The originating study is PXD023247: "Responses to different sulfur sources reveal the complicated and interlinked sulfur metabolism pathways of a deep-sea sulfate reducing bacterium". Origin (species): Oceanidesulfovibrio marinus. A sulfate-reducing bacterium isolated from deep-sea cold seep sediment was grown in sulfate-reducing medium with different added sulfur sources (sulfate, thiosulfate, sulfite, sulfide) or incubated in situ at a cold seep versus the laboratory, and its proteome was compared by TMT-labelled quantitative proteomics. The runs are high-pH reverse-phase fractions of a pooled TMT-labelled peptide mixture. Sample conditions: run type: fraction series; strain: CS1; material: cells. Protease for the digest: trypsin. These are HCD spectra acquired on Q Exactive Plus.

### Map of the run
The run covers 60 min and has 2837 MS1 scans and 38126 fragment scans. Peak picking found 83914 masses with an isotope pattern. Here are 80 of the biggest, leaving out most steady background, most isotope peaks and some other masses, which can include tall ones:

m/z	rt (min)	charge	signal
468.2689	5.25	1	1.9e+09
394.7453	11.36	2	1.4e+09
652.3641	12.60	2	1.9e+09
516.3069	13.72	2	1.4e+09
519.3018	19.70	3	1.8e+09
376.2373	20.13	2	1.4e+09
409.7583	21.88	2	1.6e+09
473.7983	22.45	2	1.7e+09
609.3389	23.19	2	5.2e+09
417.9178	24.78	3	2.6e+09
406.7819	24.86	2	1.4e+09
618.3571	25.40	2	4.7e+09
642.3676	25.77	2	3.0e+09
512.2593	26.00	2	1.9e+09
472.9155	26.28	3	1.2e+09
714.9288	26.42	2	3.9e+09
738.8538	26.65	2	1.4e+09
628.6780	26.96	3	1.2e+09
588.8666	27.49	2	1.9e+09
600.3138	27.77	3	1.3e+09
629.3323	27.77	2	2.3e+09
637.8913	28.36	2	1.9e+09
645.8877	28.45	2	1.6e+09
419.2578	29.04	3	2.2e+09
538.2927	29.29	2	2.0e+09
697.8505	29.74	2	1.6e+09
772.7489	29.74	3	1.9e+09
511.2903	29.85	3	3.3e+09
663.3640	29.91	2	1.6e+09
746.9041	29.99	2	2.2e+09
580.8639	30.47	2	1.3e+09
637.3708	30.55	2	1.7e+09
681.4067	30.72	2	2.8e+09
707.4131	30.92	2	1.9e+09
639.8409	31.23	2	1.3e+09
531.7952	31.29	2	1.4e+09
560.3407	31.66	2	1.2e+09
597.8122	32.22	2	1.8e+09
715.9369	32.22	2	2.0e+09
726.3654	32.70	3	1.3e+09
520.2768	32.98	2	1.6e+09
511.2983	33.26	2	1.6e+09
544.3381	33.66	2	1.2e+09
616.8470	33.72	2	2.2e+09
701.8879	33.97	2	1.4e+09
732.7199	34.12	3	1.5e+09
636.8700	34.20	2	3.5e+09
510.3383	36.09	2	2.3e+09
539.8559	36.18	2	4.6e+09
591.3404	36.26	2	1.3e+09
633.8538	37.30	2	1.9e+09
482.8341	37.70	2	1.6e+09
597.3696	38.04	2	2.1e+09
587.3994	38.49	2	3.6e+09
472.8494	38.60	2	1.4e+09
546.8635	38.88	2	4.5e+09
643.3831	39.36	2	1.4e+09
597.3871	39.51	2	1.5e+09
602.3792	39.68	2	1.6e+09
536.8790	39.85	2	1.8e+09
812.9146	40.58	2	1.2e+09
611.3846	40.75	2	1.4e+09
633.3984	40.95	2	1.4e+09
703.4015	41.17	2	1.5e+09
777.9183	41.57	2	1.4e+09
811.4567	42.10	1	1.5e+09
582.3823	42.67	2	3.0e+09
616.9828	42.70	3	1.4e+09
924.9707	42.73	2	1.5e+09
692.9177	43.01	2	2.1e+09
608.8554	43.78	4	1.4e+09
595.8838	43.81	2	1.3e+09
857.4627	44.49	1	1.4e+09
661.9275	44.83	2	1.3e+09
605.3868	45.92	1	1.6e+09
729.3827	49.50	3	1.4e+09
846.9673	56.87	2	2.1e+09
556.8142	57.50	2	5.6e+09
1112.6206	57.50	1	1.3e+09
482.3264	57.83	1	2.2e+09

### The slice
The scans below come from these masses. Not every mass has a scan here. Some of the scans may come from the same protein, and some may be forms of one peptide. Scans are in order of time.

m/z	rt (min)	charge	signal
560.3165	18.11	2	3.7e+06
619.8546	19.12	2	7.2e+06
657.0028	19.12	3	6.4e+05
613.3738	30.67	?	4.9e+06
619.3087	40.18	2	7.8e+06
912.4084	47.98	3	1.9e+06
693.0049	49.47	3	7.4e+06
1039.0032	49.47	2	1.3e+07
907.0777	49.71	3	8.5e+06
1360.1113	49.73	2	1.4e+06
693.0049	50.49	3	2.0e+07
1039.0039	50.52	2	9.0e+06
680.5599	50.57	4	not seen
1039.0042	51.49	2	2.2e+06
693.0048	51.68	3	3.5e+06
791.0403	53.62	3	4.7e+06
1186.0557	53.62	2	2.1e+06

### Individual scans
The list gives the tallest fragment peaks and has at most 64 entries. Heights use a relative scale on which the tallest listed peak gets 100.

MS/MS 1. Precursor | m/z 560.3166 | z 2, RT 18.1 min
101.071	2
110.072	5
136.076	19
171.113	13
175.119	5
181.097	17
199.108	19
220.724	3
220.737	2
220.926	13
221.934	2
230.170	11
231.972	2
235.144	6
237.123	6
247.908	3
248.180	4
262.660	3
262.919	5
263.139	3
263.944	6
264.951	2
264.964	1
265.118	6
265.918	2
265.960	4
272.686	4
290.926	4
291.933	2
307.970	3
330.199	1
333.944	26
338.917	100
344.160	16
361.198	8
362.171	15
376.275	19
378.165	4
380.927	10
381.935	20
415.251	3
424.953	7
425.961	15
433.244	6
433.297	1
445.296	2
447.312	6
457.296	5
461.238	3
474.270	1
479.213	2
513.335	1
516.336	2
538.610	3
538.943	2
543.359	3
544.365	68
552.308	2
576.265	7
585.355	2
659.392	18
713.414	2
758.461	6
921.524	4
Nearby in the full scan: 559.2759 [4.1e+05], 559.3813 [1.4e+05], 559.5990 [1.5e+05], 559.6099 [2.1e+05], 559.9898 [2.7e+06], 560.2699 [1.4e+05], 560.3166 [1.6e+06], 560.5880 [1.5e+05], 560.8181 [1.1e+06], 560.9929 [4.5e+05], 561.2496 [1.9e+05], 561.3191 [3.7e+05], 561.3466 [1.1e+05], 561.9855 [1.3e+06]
Peak labels:
376.28	y1 +K[TMT6plex]
447.31	y2 +A
544.37	y3 +P
659.39	y4 +D
330.20	y4²⁺
758.46	y5 +V
921.52	y6 +Y
199.11	b2 +PT
362.17	b3 +Y
461.24	b4 +V
576.27	b5 +D
181.10	b2-H2O
344.16	b3-H2O
171.11	a2
433.24	a4
235.14	internal-YV-CO
237.12	internal-TY-CO
263.14	internal-YV
265.12	internal-TY
378.17	internal-YVD
479.21	internal-TYVD
136.08	imm(Y)
230.17	whole tag
Call: PTYVDPAK[TMT6plex]
Confidence in the match: firm, 99%
Protein: Adenylyl-sulfate reductase subunit beta (aprB, A0A6P1ZM66)

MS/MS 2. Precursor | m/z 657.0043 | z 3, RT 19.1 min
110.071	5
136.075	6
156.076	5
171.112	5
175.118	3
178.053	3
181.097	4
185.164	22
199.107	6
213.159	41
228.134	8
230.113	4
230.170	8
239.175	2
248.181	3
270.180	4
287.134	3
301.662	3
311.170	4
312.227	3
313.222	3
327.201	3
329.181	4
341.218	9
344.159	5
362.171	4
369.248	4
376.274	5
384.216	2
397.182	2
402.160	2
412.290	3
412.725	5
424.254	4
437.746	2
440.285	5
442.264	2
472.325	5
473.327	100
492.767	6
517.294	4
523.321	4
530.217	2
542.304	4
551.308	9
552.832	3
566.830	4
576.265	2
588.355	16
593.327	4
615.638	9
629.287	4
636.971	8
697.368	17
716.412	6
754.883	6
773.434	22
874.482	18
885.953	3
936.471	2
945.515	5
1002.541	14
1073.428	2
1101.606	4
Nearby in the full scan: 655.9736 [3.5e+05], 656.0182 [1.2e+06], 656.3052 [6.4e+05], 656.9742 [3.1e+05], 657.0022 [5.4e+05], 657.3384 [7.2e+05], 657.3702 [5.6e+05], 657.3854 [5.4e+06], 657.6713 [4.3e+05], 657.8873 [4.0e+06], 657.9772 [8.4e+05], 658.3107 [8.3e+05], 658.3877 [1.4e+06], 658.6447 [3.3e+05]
Against scan 1, the neutral mass is about 849.37 Da heavier. Recurring here: scan 1's b2, b3, b5 and y1. Shifted by that mass, divided by the ion's charge: that scan's y4²⁺ to 754.88 (y9²⁺ here).
Peak labels:
376.27	y1 +K[TMT6plex]
593.33	y3 +GC[Carbamidomethyl]
697.37	y8²⁺
754.88	y9²⁺ +D
885.95	y11²⁺ +YV
936.47	y12²⁺ +T
199.11	b2 +PT
362.17	b3 +Y
576.27	b5 +VD
1101.61	b8 +PAK[TMT6plex]
551.31	b8²⁺
181.10	b2-H2O
344.16	b3-H2O
542.30	b8-H2O²⁺
171.11	a2
136.08	imm(Y)
230.17	whole tag
Call: PTYVDPAK[TMT6plex]C[Carbamidomethyl]DGC[Carbamidomethyl]K[TMT6plex]
Confidence in the match: firm, 99%
Protein: Adenylyl-sulfate reductase subunit beta (aprB, A0A6P1ZM66)

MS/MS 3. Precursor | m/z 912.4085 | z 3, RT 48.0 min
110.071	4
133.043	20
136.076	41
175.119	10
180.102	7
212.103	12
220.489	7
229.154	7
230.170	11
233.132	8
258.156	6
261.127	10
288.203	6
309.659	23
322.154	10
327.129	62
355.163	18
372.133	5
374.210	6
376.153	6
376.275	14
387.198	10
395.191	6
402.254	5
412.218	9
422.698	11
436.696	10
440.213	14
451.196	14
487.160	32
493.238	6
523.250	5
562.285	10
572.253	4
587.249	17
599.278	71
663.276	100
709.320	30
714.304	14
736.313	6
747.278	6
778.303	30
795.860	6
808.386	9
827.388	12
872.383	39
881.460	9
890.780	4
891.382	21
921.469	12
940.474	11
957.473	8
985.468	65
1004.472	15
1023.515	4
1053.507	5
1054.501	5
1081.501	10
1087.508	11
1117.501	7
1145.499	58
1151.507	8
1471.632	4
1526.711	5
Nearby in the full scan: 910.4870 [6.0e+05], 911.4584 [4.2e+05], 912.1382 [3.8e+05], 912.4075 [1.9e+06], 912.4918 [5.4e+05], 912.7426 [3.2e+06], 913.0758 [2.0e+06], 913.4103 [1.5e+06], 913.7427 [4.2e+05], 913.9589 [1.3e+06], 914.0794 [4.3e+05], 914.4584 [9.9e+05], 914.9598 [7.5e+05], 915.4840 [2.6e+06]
Peak labels:
175.12	y1 +R
1151.51	y9
795.86	y13²⁺
402.25	b2 +[TMT6plex]-TA
562.29	b3 +C[Carbamidomethyl]
709.32	b4 +M[Oxidation]
872.38	b5 +Y
985.47	b6 +I
1145.50	b7 +C[Carbamidomethyl]
1471.63	b10 +PND
808.39	b5-CH4SO
921.47	b6-CH4SO
1081.50	b7-CH4SO
957.47	a6
1117.50	a7
327.13	internal-PND
372.13	internal-C[Carbamidomethyl]PN
440.21	internal-PNDL
487.16	internal-C[Carbamidomethyl]PND
133.04	imm(C(cam))
136.08	imm(Y)
230.17	whole tag
Call: [TMT6plex]-TAC[Carbamidomethyl]M[Oxidation]YIC[Carbamidomethyl]PNDLMILDPDEM[Dioxidation]R
Confidence in the match: speculative, 20%
Alternatives: [TMT6plex]-TAC[Carbamidomethyl]M[Oxidation]YIC[Carbamidomethyl]PNDLM[Dioxidation]ILDPDEMR, speculative, 15%; something else, fair, 65%
The doubt is over which residue is modified.
Protein: Adenylyl-sulfate reductase subunit beta (aprB, A0A6P1ZM66), if the peptide is right

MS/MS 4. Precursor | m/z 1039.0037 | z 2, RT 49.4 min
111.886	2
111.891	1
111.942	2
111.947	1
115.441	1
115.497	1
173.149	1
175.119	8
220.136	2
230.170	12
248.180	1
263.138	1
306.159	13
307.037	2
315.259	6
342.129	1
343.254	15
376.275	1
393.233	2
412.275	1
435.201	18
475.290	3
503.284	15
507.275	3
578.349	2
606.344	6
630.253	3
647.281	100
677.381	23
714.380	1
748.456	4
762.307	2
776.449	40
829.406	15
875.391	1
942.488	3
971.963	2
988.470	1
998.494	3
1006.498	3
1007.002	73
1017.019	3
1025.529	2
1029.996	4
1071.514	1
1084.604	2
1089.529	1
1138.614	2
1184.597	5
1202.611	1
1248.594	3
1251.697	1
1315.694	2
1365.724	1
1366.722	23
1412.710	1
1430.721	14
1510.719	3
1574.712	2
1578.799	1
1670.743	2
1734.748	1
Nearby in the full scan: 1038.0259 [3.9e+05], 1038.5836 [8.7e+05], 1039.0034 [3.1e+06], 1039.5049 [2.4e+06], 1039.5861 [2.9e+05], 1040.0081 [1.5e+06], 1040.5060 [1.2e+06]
Peak labels:
175.12	y1 +R
306.16	y2 +M
435.20	y3 +E
647.28	y5 +PD
762.31	y6 +D
875.39	y7 +L
988.47	y8 +I
1248.59	y10 +LM[Oxidation]
1574.71	y13 +PND
1734.75	y14 +C[Carbamidomethyl]
343.25	b1 +[TMT6plex]-I
503.28	b2 +C[Carbamidomethyl]
714.38	b4 +PN
829.41	b5 +D
942.49	b6 +L
1089.53	b7 +M[Oxidation]
1202.61	b8 +I
1315.69	b9 +L
1430.72	b10 +D
630.25	y5-NH3
1510.72	y13-CH4SO
1670.74	y14-CH4SO
1025.53	b7-CH4SO
1071.51	b7-H2O
1138.61	b8-CH4SO
1184.60	b8-H2O
1251.70	b9-CH4SO
1366.72	b10-CH4SO
1412.71	b10-H2O
1578.80	b12-CH4SO
315.26	a1
475.29	a2
1007.00	parent-CH4SO²⁺
1030.00	parent-H2O²⁺
342.13	internal-PDE
230.17	whole tag
Call: [TMT6plex]-IC[Carbamidomethyl]PNDLM[Oxidation]ILDPDEMR
Confidence in the match: firm, 99%
Protein: Adenylyl-sulfate reductase subunit beta (aprB, A0A6P1ZM66)

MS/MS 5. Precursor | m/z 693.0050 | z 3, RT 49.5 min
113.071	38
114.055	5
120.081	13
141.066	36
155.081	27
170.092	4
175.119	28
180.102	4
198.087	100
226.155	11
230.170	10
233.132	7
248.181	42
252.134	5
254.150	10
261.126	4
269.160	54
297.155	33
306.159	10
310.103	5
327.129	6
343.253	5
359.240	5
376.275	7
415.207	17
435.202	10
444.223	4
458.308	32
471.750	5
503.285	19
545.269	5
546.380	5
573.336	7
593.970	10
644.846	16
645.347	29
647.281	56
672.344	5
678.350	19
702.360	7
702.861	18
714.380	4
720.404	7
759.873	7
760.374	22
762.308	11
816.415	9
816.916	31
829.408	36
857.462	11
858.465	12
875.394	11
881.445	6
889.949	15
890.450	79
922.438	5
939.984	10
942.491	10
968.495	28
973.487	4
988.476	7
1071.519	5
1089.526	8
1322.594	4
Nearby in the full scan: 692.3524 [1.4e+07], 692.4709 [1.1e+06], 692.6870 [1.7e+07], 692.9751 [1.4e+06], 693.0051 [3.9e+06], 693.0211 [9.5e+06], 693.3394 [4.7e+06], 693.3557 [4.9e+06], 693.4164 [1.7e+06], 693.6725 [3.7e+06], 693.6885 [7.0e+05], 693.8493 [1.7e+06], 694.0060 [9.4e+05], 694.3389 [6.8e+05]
Same neutral mass as scan 4, in a different charge state and at about the same time. Recurring here: that scan's b7, y1, y2, y3, y5, y6, y7 and y8.
Peak labels:
175.12	y1 +R
306.16	y2 +M
435.20	y3 +E
647.28	y5 +PD
762.31	y6 +D
875.39	y7 +L
988.48	y8 +I
343.25	b1 +[TMT6plex]-I
503.29	b2 +C[Carbamidomethyl]
714.38	b4 +PN
829.41	b5 +D
942.49	b6 +L
1089.53	b7 +M[Oxidation]
1071.52	b7-H2O
327.13	internal-PND
230.17	whole tag
Call: [TMT6plex]-IC[Carbamidomethyl]PNDLM[Oxidation]ILDPDEMR
Confidence in the match: firm, 99%
Protein: Adenylyl-sulfate reductase subunit beta (aprB, A0A6P1ZM66)

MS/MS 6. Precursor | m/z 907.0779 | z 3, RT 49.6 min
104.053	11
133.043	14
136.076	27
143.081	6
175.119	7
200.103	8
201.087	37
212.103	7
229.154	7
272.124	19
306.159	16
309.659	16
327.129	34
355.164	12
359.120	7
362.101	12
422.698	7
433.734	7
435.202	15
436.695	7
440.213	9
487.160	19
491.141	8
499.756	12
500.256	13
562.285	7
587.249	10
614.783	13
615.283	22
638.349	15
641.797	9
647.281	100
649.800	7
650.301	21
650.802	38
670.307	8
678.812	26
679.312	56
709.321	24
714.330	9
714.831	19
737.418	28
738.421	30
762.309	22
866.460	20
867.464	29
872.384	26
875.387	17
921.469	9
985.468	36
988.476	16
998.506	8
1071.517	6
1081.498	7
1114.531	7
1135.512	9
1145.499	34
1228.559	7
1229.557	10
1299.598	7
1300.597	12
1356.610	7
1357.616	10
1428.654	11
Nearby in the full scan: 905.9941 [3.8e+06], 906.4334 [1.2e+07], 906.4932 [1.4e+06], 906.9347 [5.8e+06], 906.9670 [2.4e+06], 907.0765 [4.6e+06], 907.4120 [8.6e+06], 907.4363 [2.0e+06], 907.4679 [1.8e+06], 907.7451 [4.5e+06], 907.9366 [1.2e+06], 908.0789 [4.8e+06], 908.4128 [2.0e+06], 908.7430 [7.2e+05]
Compared with scan 5, this peptide measures about 642.22 Da heavier. Recurring here: scan 5's y1, y2, y3, y5, y6, y7 and y8. Moved by the same mass: scan 5's b1 to 985.47 (b6 here), b2 to 1145.50 (b7 here).
Peak labels:
175.12	y1 +R
306.16	y2 +M
435.20	y3 +E
647.28	y5 +PD
762.31	y6 +D
875.39	y7 +L
988.48	y8 +I
1135.51	y9 +M[Oxidation]
562.29	b3 +[TMT6plex]-TAC[Carbamidomethyl]
709.32	b4 +M[Oxidation]
872.38	b5 +Y
985.47	b6 +I
1145.50	b7 +C[Carbamidomethyl]
1071.52	y9-CH4SO
921.47	b6-CH4SO
1081.50	b7-CH4SO
327.13	internal-PND
440.21	internal-PNDL
487.16	internal-C[Carbamidomethyl]PND
587.25	internal-PNDLM[Oxidation]
104.05	imm(M)
133.04	imm(C(cam))
136.08	imm(Y)
Call: [TMT6plex]-TAC[Carbamidomethyl]M[Oxidation]YIC[Carbamidomethyl]PNDLM[Oxidation]ILDPDEMR
Confidence in the match: firm, 99%
Protein: Adenylyl-sulfate reductase subunit beta (aprB, A0A6P1ZM66)

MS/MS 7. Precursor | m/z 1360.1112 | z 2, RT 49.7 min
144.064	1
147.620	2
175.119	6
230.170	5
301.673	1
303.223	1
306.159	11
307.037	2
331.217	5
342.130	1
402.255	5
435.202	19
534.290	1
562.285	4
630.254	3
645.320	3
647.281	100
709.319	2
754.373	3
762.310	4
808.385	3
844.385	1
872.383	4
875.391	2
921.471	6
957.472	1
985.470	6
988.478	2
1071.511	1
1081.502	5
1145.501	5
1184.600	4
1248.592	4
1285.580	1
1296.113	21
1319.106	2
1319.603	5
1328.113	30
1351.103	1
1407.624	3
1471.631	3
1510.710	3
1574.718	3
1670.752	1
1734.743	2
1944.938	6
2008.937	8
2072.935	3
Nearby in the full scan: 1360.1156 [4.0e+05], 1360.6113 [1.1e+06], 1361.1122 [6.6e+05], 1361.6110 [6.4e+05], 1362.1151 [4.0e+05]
Same neutral mass as scan 6, in a different charge state and at about the same time. Shared peaks include scan 6's b7, y1, y2, y3, y5, y6, y7 and y8.
Peak labels:
175.12	y1 +R
306.16	y2 +M
435.20	y3 +E
647.28	y5 +PD
762.31	y6 +D
875.39	y7 +L
988.48	y8 +I
1248.59	y10 +LM[Oxidation]
1574.72	y13 +PND
1734.74	y14 +C[Carbamidomethyl]
331.22	b1 +[TMT6plex]-T
402.26	b2 +A
562.29	b3 +C[Carbamidomethyl]
709.32	b4 +M[Oxidation]
872.38	b5 +Y
985.47	b6 +I
1145.50	b7 +C[Carbamidomethyl]
1471.63	b10 +PND
2072.94	b15
630.25	y5-NH3
1071.51	y9-CH4SO
1184.60	y10-CH4SO
1510.71	y13-CH4SO
1670.75	y14-CH4SO
645.32	b4-CH4SO
808.39	b5-CH4SO
921.47	b6-CH4SO
1081.50	b7-CH4SO
1407.62	b10-CH4SO
2008.94	b15-CH4SO
303.22	a1
534.29	a3
844.39	a5
957.47	a6
1328.11	parent-CH4SO²⁺
1351.10	parent-H2O²⁺
342.13	internal-PDE
230.17	whole tag
Call: [TMT6plex]-TAC[Carbamidomethyl]M[Oxidation]YIC[Carbamidomethyl]PNDLM[Oxidation]ILDPDEMR
Confidence in the match: firm, 99%
Protein: Adenylyl-sulfate reductase subunit beta (aprB, A0A6P1ZM66)

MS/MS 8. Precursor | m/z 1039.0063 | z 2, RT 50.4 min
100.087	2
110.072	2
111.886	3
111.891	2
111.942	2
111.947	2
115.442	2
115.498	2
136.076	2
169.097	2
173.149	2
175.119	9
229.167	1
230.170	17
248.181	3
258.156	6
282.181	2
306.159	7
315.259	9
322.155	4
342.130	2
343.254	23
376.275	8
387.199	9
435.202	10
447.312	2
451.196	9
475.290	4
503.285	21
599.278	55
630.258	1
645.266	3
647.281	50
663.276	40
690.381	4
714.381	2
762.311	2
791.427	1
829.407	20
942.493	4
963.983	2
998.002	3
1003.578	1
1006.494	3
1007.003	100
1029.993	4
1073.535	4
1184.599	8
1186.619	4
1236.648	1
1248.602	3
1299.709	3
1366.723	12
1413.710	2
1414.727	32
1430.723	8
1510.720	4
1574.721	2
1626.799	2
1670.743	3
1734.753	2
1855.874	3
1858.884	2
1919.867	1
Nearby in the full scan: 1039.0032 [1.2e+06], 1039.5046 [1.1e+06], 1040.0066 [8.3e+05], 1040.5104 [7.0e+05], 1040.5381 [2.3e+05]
The same neutral mass as scan 5, at another charge. A modification may sit on another residue here, which would move the fragments between the two sites. The peaks in common include that scan's b1, b2, b4, b5, b6 and y1.
Peak labels:
175.12	y1 +R
322.16	y2 +M[Oxidation]
451.20	y3 +E
663.28	y5 +PD
1248.60	y10
1574.72	y13 +PND
1734.75	y14 +C[Carbamidomethyl]
343.25	b1 +[TMT6plex]-I
503.29	b2 +C[Carbamidomethyl]
714.38	b4 +PN
829.41	b5 +D
942.49	b6 +L
1073.54	b7 +M
1186.62	b8 +I
1299.71	b9 +L
1414.73	b10 +D
1626.80	b12 +PD
258.16	y2-CH4SO
387.20	y3-CH4SO
599.28	y5-CH4SO
645.27	y5-H2O
1184.60	y10-CH4SO
1510.72	y13-CH4SO
1670.74	y14-CH4SO
315.26	a1
475.29	a2
1007.00	parent-CH4SO²⁺
1029.99	parent-H2O²⁺
342.13	internal-PDE
230.17	whole tag
Call: [TMT6plex]-IC[Carbamidomethyl]PNDLMILDPDEM[Oxidation]R
Confidence in the match: firm, 99%
Protein: Adenylyl-sulfate reductase subunit beta (aprB, A0A6P1ZM66)

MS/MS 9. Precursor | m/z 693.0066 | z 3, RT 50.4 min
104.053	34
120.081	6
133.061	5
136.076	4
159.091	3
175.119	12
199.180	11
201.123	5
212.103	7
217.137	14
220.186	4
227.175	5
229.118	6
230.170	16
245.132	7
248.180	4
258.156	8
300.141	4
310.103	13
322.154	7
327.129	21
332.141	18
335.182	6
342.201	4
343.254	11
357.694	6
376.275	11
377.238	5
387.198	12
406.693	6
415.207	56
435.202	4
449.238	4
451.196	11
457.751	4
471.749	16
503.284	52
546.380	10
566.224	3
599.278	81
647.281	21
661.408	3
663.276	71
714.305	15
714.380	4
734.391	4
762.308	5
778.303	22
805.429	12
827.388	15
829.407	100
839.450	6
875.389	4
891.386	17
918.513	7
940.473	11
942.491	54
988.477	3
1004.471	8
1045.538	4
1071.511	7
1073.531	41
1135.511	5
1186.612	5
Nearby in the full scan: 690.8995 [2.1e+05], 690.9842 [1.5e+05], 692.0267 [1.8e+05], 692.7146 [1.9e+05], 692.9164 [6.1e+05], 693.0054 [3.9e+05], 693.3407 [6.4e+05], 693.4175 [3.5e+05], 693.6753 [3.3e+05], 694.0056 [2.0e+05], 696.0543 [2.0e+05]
The same neutral mass as scan 8, in a different charge state and at about the same time. The peaks in common include that scan's b5, b6, b7, b8, y1, y2, y3 and y5.
Peak labels:
175.12	y1 +R
322.15	y2 +M[Oxidation]
451.20	y3 +E
566.22	y4 +D
663.28	y5 +P
332.14	y5²⁺
778.30	y6 +D
891.39	y7 +L
1004.47	y8 +I
1135.51	y9 +M
343.25	b1 +[TMT6plex]-I
503.28	b2 +C[Carbamidomethyl]
714.38	b4 +PN
829.41	b5 +D
942.49	b6 +L
1073.53	b7 +M
1186.61	b8 +I
258.16	y2-CH4SO
387.20	y3-CH4SO
599.28	y5-CH4SO
300.14	y5-CH4SO²⁺
714.31	y6-CH4SO
827.39	y7-CH4SO
940.47	y8-CH4SO
1071.51	y9-CH4SO
1045.54	a7
199.18	internal-IL-CO
201.12	internal-DL-CO
212.10	internal-PN
217.14	internal-LM-CO
227.18	internal-IL
229.12	internal-DL
245.13	internal-LM
327.13	internal-PND
342.20	internal-ILD
104.05	imm(M)
230.17	whole tag
Call: [TMT6plex]-IC[Carbamidomethyl]PNDLMILDPDEM[Oxidation]R
Confidence in the match: firm, 99%
Protein: Adenylyl-sulfate reductase subunit beta (aprB, A0A6P1ZM66)

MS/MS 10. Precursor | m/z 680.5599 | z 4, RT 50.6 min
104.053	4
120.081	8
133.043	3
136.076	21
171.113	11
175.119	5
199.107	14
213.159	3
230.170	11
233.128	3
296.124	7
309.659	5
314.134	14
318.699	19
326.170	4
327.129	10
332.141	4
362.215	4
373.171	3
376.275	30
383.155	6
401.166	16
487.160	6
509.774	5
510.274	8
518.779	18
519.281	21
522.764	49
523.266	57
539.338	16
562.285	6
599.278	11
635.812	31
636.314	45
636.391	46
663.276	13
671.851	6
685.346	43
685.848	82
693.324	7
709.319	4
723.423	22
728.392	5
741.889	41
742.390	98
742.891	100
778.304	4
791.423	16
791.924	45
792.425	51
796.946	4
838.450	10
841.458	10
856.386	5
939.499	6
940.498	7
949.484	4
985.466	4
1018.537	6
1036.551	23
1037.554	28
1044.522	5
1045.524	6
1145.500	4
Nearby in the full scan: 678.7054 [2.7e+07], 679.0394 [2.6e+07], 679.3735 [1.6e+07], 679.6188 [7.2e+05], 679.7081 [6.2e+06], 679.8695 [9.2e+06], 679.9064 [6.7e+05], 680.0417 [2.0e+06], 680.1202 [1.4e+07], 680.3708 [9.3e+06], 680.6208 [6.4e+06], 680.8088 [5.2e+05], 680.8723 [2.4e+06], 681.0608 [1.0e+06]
The same neutral mass as scan 6, in a different charge state. A modification may sit on another residue here, which would move the fragments between the two sites. Recurring here: that scan's b3, b4, b6, b7 and y1.
Peak labels:
175.12	y1 +R
663.28	y5
332.14	y5²⁺
778.30	y6 +D
562.29	b3 +[TMT6plex]-TAC[Carbamidomethyl]
709.32	b4 +M[Oxidation]
985.47	b6 +YI
1145.50	b7 +C[Carbamidomethyl]
599.28	y5-CH4SO
104.05	imm(M)
133.04	imm(C(cam))
136.08	imm(Y)
230.17	whole tag
Call: [TMT6plex]-TAC[Carbamidomethyl]M[Oxidation]YIC[Carbamidomethyl]PNDLMILDPDEM[Oxidation]R
Confidence in the match: fair, 80%
Alternatives: [TMT6plex]-TAC[Carbamidomethyl]MYIC[Carbamidomethyl]PNDLM[Oxidation]ILDPDEM[Oxidation]R, speculative, 10%
The doubt is over which residue is modified.
Protein: Adenylyl-sulfate reductase subunit beta (aprB, A0A6P1ZM66)

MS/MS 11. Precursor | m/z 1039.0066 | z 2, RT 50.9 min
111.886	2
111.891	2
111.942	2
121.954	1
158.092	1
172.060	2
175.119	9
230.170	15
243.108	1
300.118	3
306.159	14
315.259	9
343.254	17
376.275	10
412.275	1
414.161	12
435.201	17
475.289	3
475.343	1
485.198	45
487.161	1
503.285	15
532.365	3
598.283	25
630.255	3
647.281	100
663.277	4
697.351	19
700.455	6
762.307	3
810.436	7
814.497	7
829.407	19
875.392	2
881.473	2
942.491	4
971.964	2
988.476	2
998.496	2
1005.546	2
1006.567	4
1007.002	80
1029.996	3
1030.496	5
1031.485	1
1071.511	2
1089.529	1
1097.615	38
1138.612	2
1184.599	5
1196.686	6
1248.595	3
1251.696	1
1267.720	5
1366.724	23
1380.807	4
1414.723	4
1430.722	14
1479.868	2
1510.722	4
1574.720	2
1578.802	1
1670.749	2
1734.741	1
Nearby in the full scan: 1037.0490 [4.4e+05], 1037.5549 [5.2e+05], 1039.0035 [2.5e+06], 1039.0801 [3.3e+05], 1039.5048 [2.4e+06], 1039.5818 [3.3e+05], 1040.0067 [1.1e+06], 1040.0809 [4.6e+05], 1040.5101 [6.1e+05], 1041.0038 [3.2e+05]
The same precursor as scan 8. A modification may sit on another residue here, which would move the fragments between the two sites. The peaks in common include scan 8's b1, b2, b5, b6, y1, y10, y13 and y14.
Peak labels:
175.12	y1 +R
306.16	y2 +M
435.20	y3 +E
647.28	y5 +PD
762.31	y6 +D
875.39	y7 +L
988.48	y8 +I
1248.60	y10 +LM[Oxidation]
1574.72	y13 +PND
1734.74	y14 +C[Carbamidomethyl]
343.25	b1 +[TMT6plex]-I
503.29	b2 +C[Carbamidomethyl]
829.41	b5 +PND
942.49	b6 +L
1089.53	b7 +M[Oxidation]
1430.72	b10 +ILD
158.09	y1-NH3
630.26	y5-NH3
1510.72	y13-CH4SO
1670.75	y14-CH4SO
697.35	b4-NH3
1071.51	b7-H2O
1138.61	b8-CH4SO
1184.60	b8-H2O
1251.70	b9-CH4SO
1366.72	b10-CH4SO
1578.80	b12-CH4SO
315.26	a1
475.29	a2
1007.00	parent-CH4SO²⁺
1030.00	parent-H2O²⁺
1030.50	parent-NH3²⁺
487.16	internal-C[Carbamidomethyl]PND
230.17	whole tag
Call: [TMT6plex]-IC[Carbamidomethyl]PNDLM[Oxidation]ILDPDEMR
Confidence in the match: firm, 99%
Protein: Adenylyl-sulfate reductase subunit beta (aprB, A0A6P1ZM66)

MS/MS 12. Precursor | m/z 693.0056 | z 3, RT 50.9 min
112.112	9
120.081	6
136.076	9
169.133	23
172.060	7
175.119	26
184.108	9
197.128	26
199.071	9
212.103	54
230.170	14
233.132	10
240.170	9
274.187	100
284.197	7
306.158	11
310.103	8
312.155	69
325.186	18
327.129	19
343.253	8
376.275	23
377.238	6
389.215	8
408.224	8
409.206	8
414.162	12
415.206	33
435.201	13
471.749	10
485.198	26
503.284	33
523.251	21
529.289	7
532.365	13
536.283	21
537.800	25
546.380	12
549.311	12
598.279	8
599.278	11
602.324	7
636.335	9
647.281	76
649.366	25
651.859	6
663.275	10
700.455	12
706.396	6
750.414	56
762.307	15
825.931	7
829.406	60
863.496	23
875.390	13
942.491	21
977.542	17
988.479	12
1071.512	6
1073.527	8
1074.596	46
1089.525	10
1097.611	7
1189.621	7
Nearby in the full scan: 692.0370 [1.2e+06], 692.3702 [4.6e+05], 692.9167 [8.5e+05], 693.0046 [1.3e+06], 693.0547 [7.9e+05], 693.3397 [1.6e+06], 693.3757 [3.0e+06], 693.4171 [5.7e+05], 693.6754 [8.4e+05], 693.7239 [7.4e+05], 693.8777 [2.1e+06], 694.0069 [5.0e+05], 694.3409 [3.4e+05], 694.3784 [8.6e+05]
Same precursor as scan 5. Recurring here: that scan's b7, y1, y2, y3, y5, y6, y7 and y8.
Peak labels:
175.12	y1 +R
306.16	y2 +M
435.20	y3 +E
647.28	y5 +PD
762.31	y6 +D
875.39	y7 +L
988.48	y8 +I
343.25	b1 +[TMT6plex]-I
503.28	b2 +C[Carbamidomethyl]
829.41	b5 +PND
942.49	b6 +L
1089.53	b7 +M[Oxidation]
1071.51	b7-H2O
327.13	internal-PND
230.17	whole tag
Call: [TMT6plex]-IC[Carbamidomethyl]PNDLM[Oxidation]ILDPDEMR
Confidence in the match: firm, 99%
Protein: Adenylyl-sulfate reductase subunit beta (aprB, A0A6P1ZM66)

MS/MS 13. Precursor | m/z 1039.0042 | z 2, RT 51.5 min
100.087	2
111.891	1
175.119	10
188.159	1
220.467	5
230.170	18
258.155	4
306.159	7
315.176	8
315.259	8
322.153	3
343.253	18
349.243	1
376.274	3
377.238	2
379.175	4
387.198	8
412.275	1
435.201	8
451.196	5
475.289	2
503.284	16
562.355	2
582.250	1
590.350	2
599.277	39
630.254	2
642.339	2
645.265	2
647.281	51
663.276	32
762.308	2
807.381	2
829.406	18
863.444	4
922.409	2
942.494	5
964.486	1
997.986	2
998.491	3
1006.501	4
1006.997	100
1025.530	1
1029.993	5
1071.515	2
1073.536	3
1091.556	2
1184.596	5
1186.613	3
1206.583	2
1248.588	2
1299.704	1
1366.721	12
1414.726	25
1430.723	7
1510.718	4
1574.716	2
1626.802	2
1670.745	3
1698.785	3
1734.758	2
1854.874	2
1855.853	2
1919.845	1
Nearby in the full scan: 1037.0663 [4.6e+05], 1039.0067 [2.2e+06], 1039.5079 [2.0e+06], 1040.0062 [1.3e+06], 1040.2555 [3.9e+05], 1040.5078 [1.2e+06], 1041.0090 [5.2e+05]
Same neutral mass as scan 5, in a different charge state, but 2 min later. A modification may sit on another residue here, which would move the fragments between the two sites. Recurring here: that scan's b1, b2, b5, b6 and y1.
Peak labels:
175.12	y1 +R
322.15	y2 +M[Oxidation]
451.20	y3 +E
663.28	y5 +PD
1248.59	y10
1574.72	y13 +PND
1734.76	y14 +C[Carbamidomethyl]
343.25	b1 +[TMT6plex]-I
503.28	b2 +C[Carbamidomethyl]
829.41	b5 +PND
942.49	b6 +L
1073.54	b7 +M
1186.61	b8 +I
1299.70	b9 +L
1414.73	b10 +D
1626.80	b12 +PD
258.16	y2-CH4SO
387.20	y3-CH4SO
599.28	y5-CH4SO
645.27	y5-H2O
1071.52	y9-CH4SO
1184.60	y10-CH4SO
1510.72	y13-CH4SO
1670.75	y14-CH4SO
315.26	a1
475.29	a2
1007.00	parent-CH4SO²⁺
1029.99	parent-H2O²⁺
230.17	whole tag
Call: [TMT6plex]-IC[Carbamidomethyl]PNDLMILDPDEM[Oxidation]R
Confidence in the match: good, 95%
Protein: Adenylyl-sulfate reductase subunit beta (aprB, A0A6P1ZM66)

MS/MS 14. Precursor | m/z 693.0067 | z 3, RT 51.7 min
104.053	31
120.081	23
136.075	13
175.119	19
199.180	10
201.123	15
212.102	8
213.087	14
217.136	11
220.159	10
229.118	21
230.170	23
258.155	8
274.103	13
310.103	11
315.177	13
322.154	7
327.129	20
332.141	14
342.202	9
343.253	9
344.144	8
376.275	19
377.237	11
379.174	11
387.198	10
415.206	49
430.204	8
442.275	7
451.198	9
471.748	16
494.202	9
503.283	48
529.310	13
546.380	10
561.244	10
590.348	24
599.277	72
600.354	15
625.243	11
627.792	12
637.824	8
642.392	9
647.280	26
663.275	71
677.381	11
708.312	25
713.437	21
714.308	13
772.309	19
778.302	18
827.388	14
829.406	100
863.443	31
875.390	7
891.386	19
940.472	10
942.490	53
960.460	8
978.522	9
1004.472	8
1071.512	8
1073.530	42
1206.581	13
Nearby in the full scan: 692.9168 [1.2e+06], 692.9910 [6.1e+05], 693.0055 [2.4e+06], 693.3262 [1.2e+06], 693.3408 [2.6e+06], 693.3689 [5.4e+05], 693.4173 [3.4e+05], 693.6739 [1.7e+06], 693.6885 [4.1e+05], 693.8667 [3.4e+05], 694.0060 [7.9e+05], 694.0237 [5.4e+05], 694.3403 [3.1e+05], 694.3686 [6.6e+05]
The same neutral mass as scan 8, at another charge. Recurring here: scan 8's b2, b5, b6, b7, y1, y2, y3 and y5.
Peak labels:
175.12	y1 +R
322.15	y2 +M[Oxidation]
451.20	y3 +E
663.28	y5 +PD
332.14	y5²⁺
778.30	y6 +D
891.39	y7 +L
1004.47	y8 +I
343.25	b1 +[TMT6plex]-I
503.28	b2 +C[Carbamidomethyl]
829.41	b5 +PND
942.49	b6 +L
1073.53	b7 +M
258.16	y2-CH4SO
387.20	y3-CH4SO
599.28	y5-CH4SO
714.31	y6-CH4SO
827.39	y7-CH4SO
940.47	y8-CH4SO
1071.51	y9-CH4SO
327.13	internal-PND
342.20	internal-ILD
104.05	imm(M)
230.17	whole tag
Call: [TMT6plex]-IC[Carbamidomethyl]PNDLMILDPDEM[Oxidation]R
Confidence in the match: firm, 99%
Protein: Adenylyl-sulfate reductase subunit beta (aprB, A0A6P1ZM66)

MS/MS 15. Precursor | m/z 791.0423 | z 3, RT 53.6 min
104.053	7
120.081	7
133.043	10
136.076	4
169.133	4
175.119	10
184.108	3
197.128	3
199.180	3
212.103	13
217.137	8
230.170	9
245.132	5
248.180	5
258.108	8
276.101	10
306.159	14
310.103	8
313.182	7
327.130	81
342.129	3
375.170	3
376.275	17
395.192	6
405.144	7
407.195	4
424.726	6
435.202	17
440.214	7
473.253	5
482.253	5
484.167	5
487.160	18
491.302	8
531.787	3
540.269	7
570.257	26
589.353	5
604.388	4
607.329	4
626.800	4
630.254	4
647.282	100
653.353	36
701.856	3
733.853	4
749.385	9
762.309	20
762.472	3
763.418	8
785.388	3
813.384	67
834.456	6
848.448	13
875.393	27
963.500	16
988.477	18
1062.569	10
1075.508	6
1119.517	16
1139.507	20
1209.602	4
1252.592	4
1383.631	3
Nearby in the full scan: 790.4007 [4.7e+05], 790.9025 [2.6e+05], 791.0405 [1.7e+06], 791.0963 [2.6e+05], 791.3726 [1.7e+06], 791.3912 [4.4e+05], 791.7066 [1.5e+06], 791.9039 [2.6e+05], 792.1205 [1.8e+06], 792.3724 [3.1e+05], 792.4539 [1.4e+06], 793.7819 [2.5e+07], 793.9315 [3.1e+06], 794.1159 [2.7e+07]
Relative to scan 11, this peptide measures about 294.11 Da heavier. Shared peaks include that scan's y1, y2, y3, y5, y6, y7 and y8. Moved by the same mass: that scan's b7 to 1383.63 (b9 here).
Peak labels:
175.12	y1 +R
306.16	y2 +M
435.20	y3 +E
647.28	y5 +PD
762.31	y6 +D
875.39	y7 +L
988.48	y8 +I
1119.52	y9 +M
540.27	b2 +[TMT6plex]-M[Oxidation]Y
653.35	b3 +I
813.38	b4 +C[Carbamidomethyl]
1139.51	b7 +PND
1252.59	b8 +L
1383.63	b9 +M
630.25	y5-NH3
589.35	b3-CH4SO
749.39	b4-CH4SO
1075.51	b7-CH4SO
785.39	a4
184.11	internal-PN-CO
212.10	internal-PN
217.14	internal-LM-CO
245.13	internal-LM
327.13	internal-PND
342.13	internal-PDE
440.21	internal-PNDL
487.16	internal-C[Carbamidomethyl]PND
104.05	imm(M)
133.04	imm(C(cam))
136.08	imm(Y)
230.17	whole tag
Call: [TMT6plex]-M[Oxidation]YIC[Carbamidomethyl]PNDLMILDPDEMR
Confidence in the match: firm, 99%
Protein: Adenylyl-sulfate reductase subunit beta (aprB, A0A6P1ZM66)

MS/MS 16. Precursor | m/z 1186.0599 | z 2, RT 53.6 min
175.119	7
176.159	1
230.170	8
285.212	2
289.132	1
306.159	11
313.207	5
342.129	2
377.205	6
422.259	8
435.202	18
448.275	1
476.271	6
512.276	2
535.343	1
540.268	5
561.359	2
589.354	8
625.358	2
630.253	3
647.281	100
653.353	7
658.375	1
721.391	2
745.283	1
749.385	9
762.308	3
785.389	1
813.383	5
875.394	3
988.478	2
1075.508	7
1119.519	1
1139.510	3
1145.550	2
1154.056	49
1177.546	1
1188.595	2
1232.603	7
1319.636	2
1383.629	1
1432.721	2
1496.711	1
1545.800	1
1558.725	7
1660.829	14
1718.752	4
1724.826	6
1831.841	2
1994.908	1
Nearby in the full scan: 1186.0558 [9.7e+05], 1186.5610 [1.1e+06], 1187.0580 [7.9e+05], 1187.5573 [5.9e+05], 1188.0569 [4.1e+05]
The same neutral mass as scan 15, in a different charge state and at about the same time. Recurring here: scan 15's y1, y2, y3, y5, y6, y7, y8 and y9.
Peak labels:
175.12	y1 +R
306.16	y2 +M
435.20	y3 +E
647.28	y5 +PD
762.31	y6 +D
875.39	y7 +L
988.48	y8 +I
1119.52	y9 +M
1232.60	y10 +L
1558.73	y13 +PND
1718.75	y14 +C[Carbamidomethyl]
1831.84	y15 +I
1994.91	y16 +Y
377.21	b1 +[TMT6plex]-M[Oxidation]
540.27	b2 +Y
653.35	b3 +I
813.38	b4 +C[Carbamidomethyl]
1139.51	b7 +PND
1383.63	b9 +LM
1496.71	b10 +I
1724.83	b12 +LD
289.13	y2-NH3
630.25	y5-NH3
745.28	y6-NH3
476.27	b2-CH4SO
589.35	b3-CH4SO
749.39	b4-CH4SO
1075.51	b7-CH4SO
1188.60	b8-CH4SO
1319.64	b9-CH4SO
1432.72	b10-CH4SO
1545.80	b11-CH4SO
1660.83	b12-CH4SO
512.28	a2
625.36	a3
785.39	a4
1154.06	parent-CH4SO²⁺
1177.55	parent-NH3²⁺
342.13	internal-PDE
230.17	whole tag
Call: [TMT6plex]-M[Oxidation]YIC[Carbamidomethyl]PNDLMILDPDEMR
Confidence in the match: firm, 99%
Protein: Adenylyl-sulfate reductase subunit beta (aprB, A0A6P1ZM66)

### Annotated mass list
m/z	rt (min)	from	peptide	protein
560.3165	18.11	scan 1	PTYVDPAK[TMT6plex]	aprB
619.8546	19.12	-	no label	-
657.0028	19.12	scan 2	PTYVDPAK[TMT6plex]C[Carbamidomethyl]DGC[Carbamidomethyl]K[TMT6plex]	aprB
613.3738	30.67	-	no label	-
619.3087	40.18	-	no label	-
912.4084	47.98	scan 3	[TMT6plex]-TAC[Carbamidomethyl]M[Oxidation]YIC[Carbamidomethyl]PNDLMILDPDEM[Dioxidation]R (only a guess)	aprB, if the peptide is right
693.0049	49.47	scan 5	[TMT6plex]-IC[Carbamidomethyl]PNDLM[Oxidation]ILDPDEMR	aprB
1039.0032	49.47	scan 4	[TMT6plex]-IC[Carbamidomethyl]PNDLM[Oxidation]ILDPDEMR	aprB
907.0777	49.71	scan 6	[TMT6plex]-TAC[Carbamidomethyl]M[Oxidation]YIC[Carbamidomethyl]PNDLM[Oxidation]ILDPDEMR	aprB
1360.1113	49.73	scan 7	[TMT6plex]-TAC[Carbamidomethyl]M[Oxidation]YIC[Carbamidomethyl]PNDLM[Oxidation]ILDPDEMR	aprB
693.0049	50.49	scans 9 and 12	[TMT6plex]-IC[Carbamidomethyl]PNDLMILDPDEM[Oxidation]R	aprB
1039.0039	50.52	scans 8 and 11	[TMT6plex]-IC[Carbamidomethyl]PNDLM[Oxidation]ILDPDEMR	aprB
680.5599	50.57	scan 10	[TMT6plex]-TAC[Carbamidomethyl]M[Oxidation]YIC[Carbamidomethyl]PNDLMILDPDEM[Oxidation]R (site uncertain)	aprB
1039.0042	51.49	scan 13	[TMT6plex]-IC[Carbamidomethyl]PNDLMILDPDEM[Oxidation]R	aprB
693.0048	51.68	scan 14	[TMT6plex]-IC[Carbamidomethyl]PNDLMILDPDEM[Oxidation]R	aprB
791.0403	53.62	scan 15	[TMT6plex]-M[Oxidation]YIC[Carbamidomethyl]PNDLMILDPDEMR	aprB
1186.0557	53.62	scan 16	[TMT6plex]-M[Oxidation]YIC[Carbamidomethyl]PNDLMILDPDEMR	aprB

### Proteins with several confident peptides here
- Scans 1, 2, 4, 5, 6, 7, 8, 9, 10, 11, 12, 13, 14, 15 and 16: 5 peptides of Adenylyl-sulfate reductase subunit beta (aprB, A0A6P1ZM66). These scans cover residues 2-14 and 19-38 of its 167 residues. Scan 3 may belong here too.